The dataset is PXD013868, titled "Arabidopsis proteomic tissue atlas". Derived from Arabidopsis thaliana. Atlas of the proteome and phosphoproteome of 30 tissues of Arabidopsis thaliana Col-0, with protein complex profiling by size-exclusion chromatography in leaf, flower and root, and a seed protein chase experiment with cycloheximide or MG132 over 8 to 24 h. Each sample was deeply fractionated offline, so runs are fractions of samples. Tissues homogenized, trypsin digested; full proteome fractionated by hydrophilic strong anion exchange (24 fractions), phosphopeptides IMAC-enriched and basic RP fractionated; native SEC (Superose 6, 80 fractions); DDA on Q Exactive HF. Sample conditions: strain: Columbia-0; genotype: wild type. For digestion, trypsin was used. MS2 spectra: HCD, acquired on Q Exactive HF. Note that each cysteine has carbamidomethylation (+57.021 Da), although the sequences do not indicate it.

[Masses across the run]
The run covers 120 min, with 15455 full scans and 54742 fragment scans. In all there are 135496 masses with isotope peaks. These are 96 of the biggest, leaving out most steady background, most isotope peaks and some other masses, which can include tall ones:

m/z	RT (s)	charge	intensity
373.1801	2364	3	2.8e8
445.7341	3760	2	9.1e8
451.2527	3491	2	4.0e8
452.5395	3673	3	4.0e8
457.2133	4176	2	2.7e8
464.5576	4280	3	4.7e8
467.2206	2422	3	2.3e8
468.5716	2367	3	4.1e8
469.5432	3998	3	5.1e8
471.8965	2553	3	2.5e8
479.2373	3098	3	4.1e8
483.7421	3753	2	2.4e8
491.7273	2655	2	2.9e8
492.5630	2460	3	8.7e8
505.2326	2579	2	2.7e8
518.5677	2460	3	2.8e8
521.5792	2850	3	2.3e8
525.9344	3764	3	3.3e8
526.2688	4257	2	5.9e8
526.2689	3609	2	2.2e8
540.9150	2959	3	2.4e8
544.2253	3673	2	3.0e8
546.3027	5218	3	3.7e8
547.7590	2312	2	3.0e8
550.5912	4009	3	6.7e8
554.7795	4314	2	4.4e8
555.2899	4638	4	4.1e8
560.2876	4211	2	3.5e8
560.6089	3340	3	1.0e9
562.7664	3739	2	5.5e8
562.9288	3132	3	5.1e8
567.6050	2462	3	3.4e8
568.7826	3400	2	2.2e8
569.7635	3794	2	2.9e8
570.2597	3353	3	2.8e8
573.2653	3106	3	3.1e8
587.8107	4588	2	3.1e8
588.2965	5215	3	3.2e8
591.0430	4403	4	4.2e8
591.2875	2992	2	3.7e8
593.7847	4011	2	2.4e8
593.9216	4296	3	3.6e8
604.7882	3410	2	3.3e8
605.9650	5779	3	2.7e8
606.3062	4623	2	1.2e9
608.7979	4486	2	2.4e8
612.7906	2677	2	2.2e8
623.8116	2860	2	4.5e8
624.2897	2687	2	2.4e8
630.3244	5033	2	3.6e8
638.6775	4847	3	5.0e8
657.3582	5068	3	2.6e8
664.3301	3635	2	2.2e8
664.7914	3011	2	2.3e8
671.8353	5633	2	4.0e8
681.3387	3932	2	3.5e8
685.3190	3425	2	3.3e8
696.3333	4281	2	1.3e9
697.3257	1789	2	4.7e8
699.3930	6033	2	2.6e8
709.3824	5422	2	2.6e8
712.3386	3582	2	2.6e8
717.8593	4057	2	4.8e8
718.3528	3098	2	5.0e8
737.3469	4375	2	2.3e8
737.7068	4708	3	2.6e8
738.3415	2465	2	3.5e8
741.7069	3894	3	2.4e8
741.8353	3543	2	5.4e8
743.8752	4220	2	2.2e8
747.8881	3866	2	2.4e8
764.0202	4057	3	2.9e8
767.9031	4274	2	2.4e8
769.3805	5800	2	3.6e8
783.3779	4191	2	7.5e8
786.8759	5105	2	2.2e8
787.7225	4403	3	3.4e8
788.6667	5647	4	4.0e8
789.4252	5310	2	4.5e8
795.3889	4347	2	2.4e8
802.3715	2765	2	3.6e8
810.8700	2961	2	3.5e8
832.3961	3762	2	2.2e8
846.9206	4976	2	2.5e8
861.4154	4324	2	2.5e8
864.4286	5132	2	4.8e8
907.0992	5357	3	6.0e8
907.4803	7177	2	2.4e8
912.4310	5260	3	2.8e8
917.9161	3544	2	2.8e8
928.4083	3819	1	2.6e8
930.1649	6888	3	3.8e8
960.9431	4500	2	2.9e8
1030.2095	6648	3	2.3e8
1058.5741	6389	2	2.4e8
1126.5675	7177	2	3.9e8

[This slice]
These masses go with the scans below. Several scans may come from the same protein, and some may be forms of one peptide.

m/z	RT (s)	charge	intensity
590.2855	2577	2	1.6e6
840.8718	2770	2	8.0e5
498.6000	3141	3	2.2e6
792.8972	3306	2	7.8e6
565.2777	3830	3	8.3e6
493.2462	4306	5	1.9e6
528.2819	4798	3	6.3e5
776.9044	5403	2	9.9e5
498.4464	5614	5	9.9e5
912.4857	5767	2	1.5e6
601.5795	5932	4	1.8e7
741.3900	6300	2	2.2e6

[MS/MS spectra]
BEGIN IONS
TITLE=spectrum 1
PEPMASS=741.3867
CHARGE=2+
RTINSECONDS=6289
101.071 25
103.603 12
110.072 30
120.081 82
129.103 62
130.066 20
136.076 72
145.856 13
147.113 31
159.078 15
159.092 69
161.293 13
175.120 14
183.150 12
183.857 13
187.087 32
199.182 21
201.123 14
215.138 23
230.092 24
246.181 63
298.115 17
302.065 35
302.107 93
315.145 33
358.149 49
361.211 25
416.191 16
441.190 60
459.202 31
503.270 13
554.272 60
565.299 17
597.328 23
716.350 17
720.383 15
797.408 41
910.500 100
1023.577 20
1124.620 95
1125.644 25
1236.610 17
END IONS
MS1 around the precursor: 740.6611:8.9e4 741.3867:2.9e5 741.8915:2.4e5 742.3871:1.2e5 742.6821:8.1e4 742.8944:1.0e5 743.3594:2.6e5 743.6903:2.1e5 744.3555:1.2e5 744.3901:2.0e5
Peaks accounted for:
- 101.071: Q immonium
- 110.072: H immonium
- 129.103: y1-H2O
- 147.113: y1
- 159.092: W immonium
- 215.138: internal TL
- 230.092: b1
- 246.181: y2
- 358.149: b2
- 361.211: y3
- 441.190: b3-H2O
- 459.202: b3
- 554.272: b4-H2O
- 597.328: y5
- 797.408: y7
- 910.500: y8
- 1023.577: y9
- 1124.620: y10
- 1236.610: b10
Assignment: [Carbamyl]-WQTLIEAHVDVK [fairly confident]
Protein: Small ribosomal subunit protein eS1z (RPS3AA, Q9CAV0) (or a close relative)

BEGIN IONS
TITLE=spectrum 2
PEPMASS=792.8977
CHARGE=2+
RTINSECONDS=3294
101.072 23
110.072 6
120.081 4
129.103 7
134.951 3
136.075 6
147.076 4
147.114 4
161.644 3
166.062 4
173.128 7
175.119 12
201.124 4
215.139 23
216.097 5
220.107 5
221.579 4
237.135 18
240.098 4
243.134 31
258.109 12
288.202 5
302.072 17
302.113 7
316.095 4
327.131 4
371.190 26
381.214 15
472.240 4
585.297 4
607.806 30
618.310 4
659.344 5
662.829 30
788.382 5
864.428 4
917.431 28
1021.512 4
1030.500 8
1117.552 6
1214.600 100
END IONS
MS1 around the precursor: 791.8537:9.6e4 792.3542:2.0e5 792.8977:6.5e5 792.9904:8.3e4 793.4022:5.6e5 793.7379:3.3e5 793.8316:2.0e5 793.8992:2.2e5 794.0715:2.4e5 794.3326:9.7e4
Peaks accounted for:
- 101.072: Q immonium
- 173.128: internal SI-CO
- 175.119: y1
- 201.124: internal SI
- 215.139: a2
- 240.098: internal EQ-H2O
- 243.134: b2
- 258.109: internal EQ
- 288.202: y2
- 371.190: b3
- 607.806: y10 2+
- 659.344: y5
- 662.829: y11-H2O 2+
- 788.382: y6
- 917.431: y7
- 1030.500: y8
- 1117.552: y9
- 1214.600: y10
Assignment: LEQPSIEENQELR [confident]
Protein: Pumilio homolog 6, chloroplastic (APUM6, Q9C5E7)

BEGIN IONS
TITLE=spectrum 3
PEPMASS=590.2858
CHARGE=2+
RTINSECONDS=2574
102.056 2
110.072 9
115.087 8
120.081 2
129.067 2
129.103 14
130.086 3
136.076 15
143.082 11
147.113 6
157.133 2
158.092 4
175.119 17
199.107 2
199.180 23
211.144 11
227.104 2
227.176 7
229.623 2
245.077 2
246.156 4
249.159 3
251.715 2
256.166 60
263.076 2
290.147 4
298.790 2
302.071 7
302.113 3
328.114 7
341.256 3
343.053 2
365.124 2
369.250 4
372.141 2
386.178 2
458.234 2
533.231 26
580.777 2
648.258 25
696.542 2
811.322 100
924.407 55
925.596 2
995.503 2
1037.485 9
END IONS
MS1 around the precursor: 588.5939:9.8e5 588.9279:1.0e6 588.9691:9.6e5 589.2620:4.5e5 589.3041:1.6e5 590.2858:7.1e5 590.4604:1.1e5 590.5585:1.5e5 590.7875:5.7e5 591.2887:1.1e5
Peaks accounted for:
- 102.056: E immonium
- 115.087: a2
- 136.076: Y immonium
- 143.082: b2
- 158.092: y1-NH3
- 175.119: y1
- 199.180: internal II-CO
- 227.176: internal II
- 245.077: internal ED
- 256.166: b3
- 290.147: y2
- 341.256: a4
- 369.250: b4
- 533.231: y4
- 648.258: y5
- 811.322: y6
- 924.407: y7
- 1037.485: y8
Assignment: AAIIYDNEDR [confident]
Protein: Receptor homology region, transmembrane domain- and RING domain-containing protein 2 (RMR2, Q8VZ14)

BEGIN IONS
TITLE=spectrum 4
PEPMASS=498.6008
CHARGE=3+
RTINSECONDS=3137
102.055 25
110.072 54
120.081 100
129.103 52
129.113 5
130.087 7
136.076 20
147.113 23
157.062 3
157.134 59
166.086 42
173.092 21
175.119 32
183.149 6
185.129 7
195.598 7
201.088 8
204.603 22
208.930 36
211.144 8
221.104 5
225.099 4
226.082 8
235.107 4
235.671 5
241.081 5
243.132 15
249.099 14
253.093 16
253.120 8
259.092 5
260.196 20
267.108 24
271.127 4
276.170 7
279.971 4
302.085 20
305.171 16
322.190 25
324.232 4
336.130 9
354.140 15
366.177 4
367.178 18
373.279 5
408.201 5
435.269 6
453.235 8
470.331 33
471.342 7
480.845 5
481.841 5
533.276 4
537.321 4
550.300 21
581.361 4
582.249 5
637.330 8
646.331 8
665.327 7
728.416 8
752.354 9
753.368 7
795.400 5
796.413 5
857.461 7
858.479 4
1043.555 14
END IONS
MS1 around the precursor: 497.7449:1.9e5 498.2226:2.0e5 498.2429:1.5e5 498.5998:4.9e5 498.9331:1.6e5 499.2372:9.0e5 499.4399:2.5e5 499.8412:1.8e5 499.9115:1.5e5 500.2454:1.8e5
Peaks accounted for:
- 102.055: E immonium
- 110.072: H immonium
- 129.103: y1-H2O
- 130.087: y1-NH3
- 147.113: y1
- 157.134: a2
- 185.129: b2
- 235.671: y4 2+
- 260.196: y2
- 336.130: internal EHS-H2O
- 354.140: internal EHS
- 373.279: y3
- 470.331: y4
- 581.361: y5-H2O
- 637.330: b6
- 646.331: y11-H2O 2+
- 665.327: b12-H2O 2+
- 728.416: y6
- 857.461: y7
- 1043.555: y9
Assignment: AIEHSVEEEPLIK [confident]
Protein: Mitochondrial import inner membrane translocase subunit TIM50 (At3g29760, Q9LRQ0)

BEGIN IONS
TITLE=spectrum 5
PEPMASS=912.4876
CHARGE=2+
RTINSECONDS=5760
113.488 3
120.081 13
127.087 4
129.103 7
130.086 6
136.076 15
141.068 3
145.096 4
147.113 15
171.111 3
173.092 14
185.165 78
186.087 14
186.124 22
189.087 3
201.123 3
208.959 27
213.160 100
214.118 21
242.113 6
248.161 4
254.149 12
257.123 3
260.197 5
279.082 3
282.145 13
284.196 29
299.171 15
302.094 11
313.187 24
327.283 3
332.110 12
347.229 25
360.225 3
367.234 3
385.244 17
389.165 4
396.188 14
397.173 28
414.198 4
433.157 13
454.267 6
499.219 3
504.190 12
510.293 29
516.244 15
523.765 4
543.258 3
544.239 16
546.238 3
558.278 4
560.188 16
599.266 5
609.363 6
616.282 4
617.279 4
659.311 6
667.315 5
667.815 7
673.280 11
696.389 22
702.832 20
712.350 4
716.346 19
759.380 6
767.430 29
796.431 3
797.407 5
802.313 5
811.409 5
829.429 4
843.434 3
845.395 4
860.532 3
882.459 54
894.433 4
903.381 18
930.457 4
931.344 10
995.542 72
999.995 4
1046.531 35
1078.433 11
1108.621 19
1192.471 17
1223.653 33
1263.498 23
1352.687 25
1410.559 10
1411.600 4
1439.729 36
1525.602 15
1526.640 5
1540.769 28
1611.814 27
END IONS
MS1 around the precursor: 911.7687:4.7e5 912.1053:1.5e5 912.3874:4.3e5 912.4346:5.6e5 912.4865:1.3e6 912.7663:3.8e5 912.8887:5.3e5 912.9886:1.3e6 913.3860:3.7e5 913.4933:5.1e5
Peaks accounted for:
- 129.103: y1-H2O
- 130.086: y1-NH3
- 136.076: Y immonium
- 145.096: internal AT-CO
- 147.113: y1
- 171.111: internal VA
- 173.092: internal AT
- 185.165: a2
- 189.087: internal TS
- 201.123: internal SL
- 213.160: b2
- 260.197: y2
- 284.196: b3
- 332.110: internal SED
- 347.229: y3
- 367.234: b4-H2O
- 385.244: b4
- 389.165: internal ATSE
- 433.157: internal TSED
- 454.267: b5-H2O
- 510.293: y4
- 609.363: y5
- 696.389: y6
- 716.346: b7
- 767.430: y7
- 797.407: y15-H2O 2+
- 829.429: b8
- 882.459: y8
- 995.542: y9
- 1108.621: y10
- 1223.653: y11
- 1352.687: y12
- 1439.729: y13
- 1540.769: y14
- 1611.814: y15
Assignment: LVATSEDILDASVYSLK [confident]
Protein: F-box/kelch-repeat protein At3g06240 (At3g06240, Q8GXC7)

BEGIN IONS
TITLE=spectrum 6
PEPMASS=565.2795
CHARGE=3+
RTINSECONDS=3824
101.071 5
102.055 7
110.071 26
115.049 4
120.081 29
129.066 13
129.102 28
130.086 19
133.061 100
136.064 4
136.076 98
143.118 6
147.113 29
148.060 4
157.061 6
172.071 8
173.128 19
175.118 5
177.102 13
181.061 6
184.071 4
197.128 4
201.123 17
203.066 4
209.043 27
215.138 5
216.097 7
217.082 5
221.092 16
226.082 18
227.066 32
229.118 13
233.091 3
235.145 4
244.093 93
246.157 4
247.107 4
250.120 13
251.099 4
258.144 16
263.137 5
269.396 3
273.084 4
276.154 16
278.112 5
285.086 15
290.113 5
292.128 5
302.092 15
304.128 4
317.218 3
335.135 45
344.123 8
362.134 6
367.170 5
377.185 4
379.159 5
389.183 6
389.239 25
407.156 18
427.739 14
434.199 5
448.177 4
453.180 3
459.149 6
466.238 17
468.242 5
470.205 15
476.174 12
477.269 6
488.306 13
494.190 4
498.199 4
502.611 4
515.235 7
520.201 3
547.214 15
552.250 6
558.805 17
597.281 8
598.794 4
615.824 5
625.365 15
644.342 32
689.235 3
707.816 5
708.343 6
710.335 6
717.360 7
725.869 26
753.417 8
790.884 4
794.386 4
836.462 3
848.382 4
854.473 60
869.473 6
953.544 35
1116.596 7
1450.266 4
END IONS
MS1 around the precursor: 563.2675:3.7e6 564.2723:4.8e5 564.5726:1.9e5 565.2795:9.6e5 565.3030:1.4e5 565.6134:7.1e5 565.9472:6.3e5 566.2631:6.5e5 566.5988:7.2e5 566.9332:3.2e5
Peaks accounted for:
- 101.071: Q immonium
- 102.055: E immonium
- 110.071: H immonium
- 129.102: y1-H2O
- 130.086: y1-NH3
- 136.076: Y immonium
- 147.113: y1
- 172.071: internal GN
- 173.128: internal VT-CO
- 201.123: internal VT
- 216.097: a2
- 221.092: internal YG
- 226.082: b2-H2O
- 227.066: b2-NH3
- 235.145: internal YV-CO
- 244.093: b2
- 250.120: internal NY-CO
- 258.144: y2-H2O
- 263.137: internal YV
- 276.154: y2
- 278.112: internal NY
- 292.128: internal QY
- 335.135: internal YGN
- 367.170: internal TQH
- 379.159: a3
- 389.239: y3
- 407.156: b3
- 427.739: y7 2+
- 434.199: internal GNYV
- 466.238: internal VTQH
- 477.269: y8 2+
- 488.306: y4
- 498.199: internal YGNY
- 558.805: y9 2+
- 615.824: y10 2+
- 625.365: y5
- 644.342: y11 2+
- 717.360: y12-NH3 2+
- 725.869: y12 2+
- 753.417: y6
- 836.462: y7-H2O
- 854.473: y7
- 953.544: y8
- 1116.596: y9
Assignment: DQYGNYVTQHVLEK [confident]
Protein: Pumilio homolog 6, chloroplastic (APUM6, Q9C5E7)

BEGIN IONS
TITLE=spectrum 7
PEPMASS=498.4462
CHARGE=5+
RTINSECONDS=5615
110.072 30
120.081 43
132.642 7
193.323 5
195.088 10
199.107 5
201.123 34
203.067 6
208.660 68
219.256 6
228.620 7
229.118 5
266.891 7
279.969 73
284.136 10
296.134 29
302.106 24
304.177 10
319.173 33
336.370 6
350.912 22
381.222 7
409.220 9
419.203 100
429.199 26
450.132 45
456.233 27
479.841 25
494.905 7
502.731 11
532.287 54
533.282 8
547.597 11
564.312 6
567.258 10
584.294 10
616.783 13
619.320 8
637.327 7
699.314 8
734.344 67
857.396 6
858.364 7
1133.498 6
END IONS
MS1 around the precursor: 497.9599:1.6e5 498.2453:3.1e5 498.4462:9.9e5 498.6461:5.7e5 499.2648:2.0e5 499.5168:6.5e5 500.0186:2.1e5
Peaks accounted for:
- 110.072: H immonium
- 120.081: F immonium
- 195.088: internal GH
- 201.123: internal LS
- 203.067: internal SD
- 228.620: y4 2+
- 229.118: internal DL
- 284.136: y5-NH3 2+
- 296.134: internal TGH
- 304.177: b2
- 319.173: y3
- 409.220: internal ITGH
- 419.203: b3
- 429.199: y8 2+
- 456.233: y4
- 494.905: y13 3+
- 502.731: y9 2+
- 532.287: b4
- 547.597: y15 3+
- 567.258: y10 2+
- 584.294: y5
- 616.783: y11 2+
- 619.320: b5
- 699.314: y6
- 734.344: b6
- 857.396: y8
- 1133.498: y10
Assignment: RFDLSDITGHIVEFSADQHGSR as its M+1 isotope [confident]
Protein: Pumilio homolog 6, chloroplastic (APUM6, Q9C5E7)

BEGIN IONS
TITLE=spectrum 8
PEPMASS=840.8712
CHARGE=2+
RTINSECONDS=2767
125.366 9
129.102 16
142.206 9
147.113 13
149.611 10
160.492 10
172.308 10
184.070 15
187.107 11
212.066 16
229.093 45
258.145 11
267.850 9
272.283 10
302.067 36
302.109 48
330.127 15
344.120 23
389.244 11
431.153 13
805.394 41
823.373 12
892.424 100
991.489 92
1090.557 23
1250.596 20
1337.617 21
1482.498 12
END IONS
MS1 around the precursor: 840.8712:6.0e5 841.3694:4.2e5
Peaks accounted for:
- 129.102: y1-H2O
- 147.113: y1
- 187.107: internal VS
- 212.066: b2-NH3
- 229.093: b2
- 258.145: y2-H2O
- 344.120: b3
- 389.244: y3
- 431.153: b4
- 805.394: y7
- 892.424: y8
- 991.489: y9
- 1090.557: y10
- 1250.596: y11
- 1337.617: y12
Assignment: NNDSCVVSGEETIEK [confident]
Protein: Mitochondrial import inner membrane translocase subunit TIM50 (At3g29760, Q9LRQ0)

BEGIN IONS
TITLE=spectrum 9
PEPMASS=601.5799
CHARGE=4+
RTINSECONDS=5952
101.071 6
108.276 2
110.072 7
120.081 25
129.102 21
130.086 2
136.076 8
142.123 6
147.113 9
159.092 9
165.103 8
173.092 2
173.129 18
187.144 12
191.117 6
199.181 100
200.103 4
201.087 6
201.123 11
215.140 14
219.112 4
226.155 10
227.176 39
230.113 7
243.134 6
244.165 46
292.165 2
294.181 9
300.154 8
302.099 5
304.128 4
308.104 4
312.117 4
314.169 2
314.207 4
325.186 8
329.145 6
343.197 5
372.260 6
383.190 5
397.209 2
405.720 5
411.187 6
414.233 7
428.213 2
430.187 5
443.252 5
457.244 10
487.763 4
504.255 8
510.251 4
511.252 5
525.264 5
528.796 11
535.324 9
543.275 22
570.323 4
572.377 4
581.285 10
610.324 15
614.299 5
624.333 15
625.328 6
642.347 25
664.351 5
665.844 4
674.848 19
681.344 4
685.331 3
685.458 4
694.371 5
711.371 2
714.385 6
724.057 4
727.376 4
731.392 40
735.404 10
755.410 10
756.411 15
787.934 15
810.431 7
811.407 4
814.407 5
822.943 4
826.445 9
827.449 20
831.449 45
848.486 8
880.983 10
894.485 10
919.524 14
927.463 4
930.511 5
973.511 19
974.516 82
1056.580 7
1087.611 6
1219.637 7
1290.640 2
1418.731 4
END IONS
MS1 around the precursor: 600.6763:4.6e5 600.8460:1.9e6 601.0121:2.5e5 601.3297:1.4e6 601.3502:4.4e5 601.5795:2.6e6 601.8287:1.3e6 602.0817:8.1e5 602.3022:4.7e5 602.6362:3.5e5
Peaks accounted for: nothing assigned
Assignment: unidentified
Part of the spectrum fits: LTQAEVVSLLEYHALAEYKPK [z=4] - y1 147.113, b2 215.140, y2 244.165, b3 343.197, y3 372.260, b4 414.233, y4 535.324, b5 543.275, b6 642.347, y6 735.404, y7 848.486, y8 919.524, y9 1056.580

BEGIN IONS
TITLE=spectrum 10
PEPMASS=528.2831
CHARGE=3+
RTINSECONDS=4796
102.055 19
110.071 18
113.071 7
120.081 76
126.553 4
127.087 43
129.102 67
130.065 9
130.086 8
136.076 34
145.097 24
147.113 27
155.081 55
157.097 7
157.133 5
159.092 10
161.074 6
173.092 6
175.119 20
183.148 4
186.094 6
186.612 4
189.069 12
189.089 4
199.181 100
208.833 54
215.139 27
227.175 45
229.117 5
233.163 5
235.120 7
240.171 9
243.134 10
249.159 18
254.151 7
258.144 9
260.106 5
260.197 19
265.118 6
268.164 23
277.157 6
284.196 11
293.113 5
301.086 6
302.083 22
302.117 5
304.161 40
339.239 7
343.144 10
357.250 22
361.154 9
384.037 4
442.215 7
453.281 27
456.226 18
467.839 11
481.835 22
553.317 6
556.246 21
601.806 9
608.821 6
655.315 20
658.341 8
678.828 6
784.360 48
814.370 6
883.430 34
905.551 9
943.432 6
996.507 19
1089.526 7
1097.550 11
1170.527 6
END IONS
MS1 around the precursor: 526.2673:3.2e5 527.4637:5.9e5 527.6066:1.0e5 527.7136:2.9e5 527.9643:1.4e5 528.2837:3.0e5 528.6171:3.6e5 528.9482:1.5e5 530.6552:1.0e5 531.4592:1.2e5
Peaks accounted for:
- 102.055: E immonium
- 110.071: H immonium
- 175.119: y1
- 199.181: a2
- 227.175: b2
- 260.106: internal GMA
- 284.196: b3
- 304.161: y2
- 361.154: internal GMAT
- 442.215: y7 2+
- 556.246: y4
- 655.315: y5
- 678.828: y12 2+
- 784.360: y6
- 883.430: y7
- 996.507: y8
- 1097.550: y9
Assignment: ILGMATLVEVHDER [fairly confident]
Protein: indole-3-glycerol-phosphate synthase (AT9943_LOCUS21613, A0A7G2FGM4)

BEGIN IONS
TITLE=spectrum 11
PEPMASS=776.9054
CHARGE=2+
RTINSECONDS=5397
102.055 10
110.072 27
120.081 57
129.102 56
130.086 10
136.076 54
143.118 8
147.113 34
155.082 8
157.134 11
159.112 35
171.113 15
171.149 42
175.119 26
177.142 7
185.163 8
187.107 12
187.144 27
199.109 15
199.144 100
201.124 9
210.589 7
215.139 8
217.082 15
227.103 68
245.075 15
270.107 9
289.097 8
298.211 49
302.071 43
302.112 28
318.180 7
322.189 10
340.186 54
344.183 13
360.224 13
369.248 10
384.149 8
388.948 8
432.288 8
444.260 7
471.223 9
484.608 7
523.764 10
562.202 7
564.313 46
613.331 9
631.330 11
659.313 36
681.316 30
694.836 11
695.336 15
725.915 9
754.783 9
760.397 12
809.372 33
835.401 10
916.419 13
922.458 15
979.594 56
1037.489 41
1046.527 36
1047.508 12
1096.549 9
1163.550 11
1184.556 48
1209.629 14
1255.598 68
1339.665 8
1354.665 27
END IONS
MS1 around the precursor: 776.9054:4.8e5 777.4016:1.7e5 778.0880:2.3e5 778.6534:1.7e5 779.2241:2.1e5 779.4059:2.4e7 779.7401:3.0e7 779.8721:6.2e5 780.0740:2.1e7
Peaks accounted for:
- 102.055: E immonium
- 120.081: F immonium
- 171.149: a2
- 175.119: y1
- 199.144: b2
- 298.211: b3
- 318.180: internal VAF
- 322.189: y2
- 369.248: b4
- 613.331: b6-H2O
- 681.316: y5
- 809.372: y6
- 922.458: y7
- 1037.489: y8
- 1184.556: y9
- 1255.598: y10
- 1354.665: y11
Assignment: VVVAFDIQTEEFR [confident]
Protein: F-box/kelch-repeat protein At3g06240 (At3g06240, Q8GXC7)

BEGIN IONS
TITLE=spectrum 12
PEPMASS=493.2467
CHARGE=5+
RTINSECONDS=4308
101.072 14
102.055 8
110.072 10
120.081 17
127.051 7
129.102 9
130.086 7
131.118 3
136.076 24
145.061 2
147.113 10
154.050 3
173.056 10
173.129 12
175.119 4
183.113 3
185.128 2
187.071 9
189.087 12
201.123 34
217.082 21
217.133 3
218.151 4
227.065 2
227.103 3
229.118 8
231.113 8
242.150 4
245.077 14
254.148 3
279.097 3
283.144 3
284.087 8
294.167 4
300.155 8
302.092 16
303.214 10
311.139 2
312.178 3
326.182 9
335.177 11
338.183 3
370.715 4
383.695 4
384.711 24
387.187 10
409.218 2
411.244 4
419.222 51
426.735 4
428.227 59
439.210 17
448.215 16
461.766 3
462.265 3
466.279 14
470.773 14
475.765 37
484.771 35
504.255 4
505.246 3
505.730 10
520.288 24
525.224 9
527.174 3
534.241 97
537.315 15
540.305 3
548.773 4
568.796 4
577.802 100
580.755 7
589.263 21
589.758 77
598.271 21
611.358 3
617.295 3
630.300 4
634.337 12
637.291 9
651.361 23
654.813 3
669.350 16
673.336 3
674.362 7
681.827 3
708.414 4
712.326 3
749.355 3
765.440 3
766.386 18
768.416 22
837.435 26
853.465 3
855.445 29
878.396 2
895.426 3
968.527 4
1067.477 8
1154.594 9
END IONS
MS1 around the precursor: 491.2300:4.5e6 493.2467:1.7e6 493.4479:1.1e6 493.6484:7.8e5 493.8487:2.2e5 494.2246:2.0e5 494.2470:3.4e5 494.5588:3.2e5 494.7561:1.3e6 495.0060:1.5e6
Peaks accounted for:
- 101.072: Q immonium
- 102.055: E immonium
- 110.072: H immonium
- 120.081: F immonium
- 129.102: y1-H2O
- 130.086: y1-NH3
- 136.076: Y immonium
- 145.061: internal GD-CO
- 147.113: y1
- 173.056: internal GD
- 173.129: internal SL-CO
- 183.113: internal SL-H2O
- 185.128: internal LA
- 187.071: internal AD
- 201.123: internal SL
- 217.082: internal DE-CO
- 227.065: internal DE-H2O
- 229.118: internal EV
- 242.150: internal LQ
- 245.077: internal DE
- 294.167: b2
- 300.155: internal LAD
- 303.214: y2
- 326.182: y5 2+
- 335.177: b5 2+
- 383.695: y6 2+
- 384.711: b6 2+
- 387.187: internal SLAD
- 419.222: b7-H2O 2+
- 428.227: b7 2+
- 439.210: y7-H2O 2+
- 448.215: y7 2+
- 466.279: y3
- 475.765: b8-H2O 2+
- 484.771: b8 2+
- 505.730: y8 2+
- 520.288: b9 2+
- 534.241: y9 2+
- 537.315: y4
- 540.305: b4
- 568.796: b10-H2O 2+
- 577.802: b10 2+
- 589.263: y10-H2O 2+
- 589.758: y10-NH3 2+
- 598.271: y10 2+
- 634.337: b11 2+
- 651.361: y5
- 654.813: y11 2+
- 669.350: b5
- 712.326: y12 2+
- 749.355: y6-NH3
- 766.386: y6
- 768.416: b6
- 837.435: b7-H2O
- 855.445: b7
- 878.396: y7-NH3
- 895.426: y7
- 968.527: b8
- 1067.477: y9
- 1154.594: b10
Assignment: HRVFEVSLADLQGDEDNAYRK [confident]
Protein: Small ribosomal subunit protein eS1z (RPS3AA, Q9CAV0)

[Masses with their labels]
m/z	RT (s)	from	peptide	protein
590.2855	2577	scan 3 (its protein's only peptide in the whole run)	AAIIYDNEDR	RMR2 (rests on one peptide)
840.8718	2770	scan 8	NNDSCVVSGEETIEK	Mitochondrial import inner membrane translocase subunit TIM50 (Q9LRQ0)
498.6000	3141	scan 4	AIEHSVEEEPLIK	Mitochondrial import inner membrane translocase subunit TIM50 (Q9LRQ0)
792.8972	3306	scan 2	LEQPSIEENQELR	APUM6
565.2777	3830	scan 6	DQYGNYVTQHVLEK	APUM6
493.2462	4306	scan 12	HRVFEVSLADLQGDEDNAYRK	RPS3AA
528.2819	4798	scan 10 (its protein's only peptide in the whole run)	ILGMATLVEVHDER	indole-3-glycerol-phosphate synthase (A0A7G2FGM4) (rests on one peptide)
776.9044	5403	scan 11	VVVAFDIQTEEFR	At3g06240
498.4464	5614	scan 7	RFDLSDITGHIVEFSADQHGSR as its M+1 isotope	APUM6
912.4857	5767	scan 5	LVATSEDILDASVYSLK	At3g06240
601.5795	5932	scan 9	unassigned	-
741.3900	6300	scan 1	[Carbamyl]-WQTLIEAHVDVK	RPS3AA (or a close relative)

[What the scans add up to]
- Scans 1 and 12: 2 peptides of Small ribosomal subunit protein eS1z (RPS3AA, Q9CAV0). These scans cover residues 63-83 and 117-128 of its 262 residues. 1 of the peptides could also come from a close relative.
- Scans 2, 6 and 7: 3 peptides of Pumilio homolog 6, chloroplastic (APUM6, Q9C5E7). These scans cover residues 527-548, 724-737 and 848-860 of its 861 residues.
- Scans 4 and 8: 2 peptides of Mitochondrial import inner membrane translocase subunit TIM50 (At3g29760, Q9LRQ0). These scans cover residues 3-15 and 146-160 of its 559 residues.
- Scans 5 and 11: 2 peptides of F-box/kelch-repeat protein At3g06240 (At3g06240, Q8GXC7). These scans cover residues 230-246 and 288-300 of its 427 residues.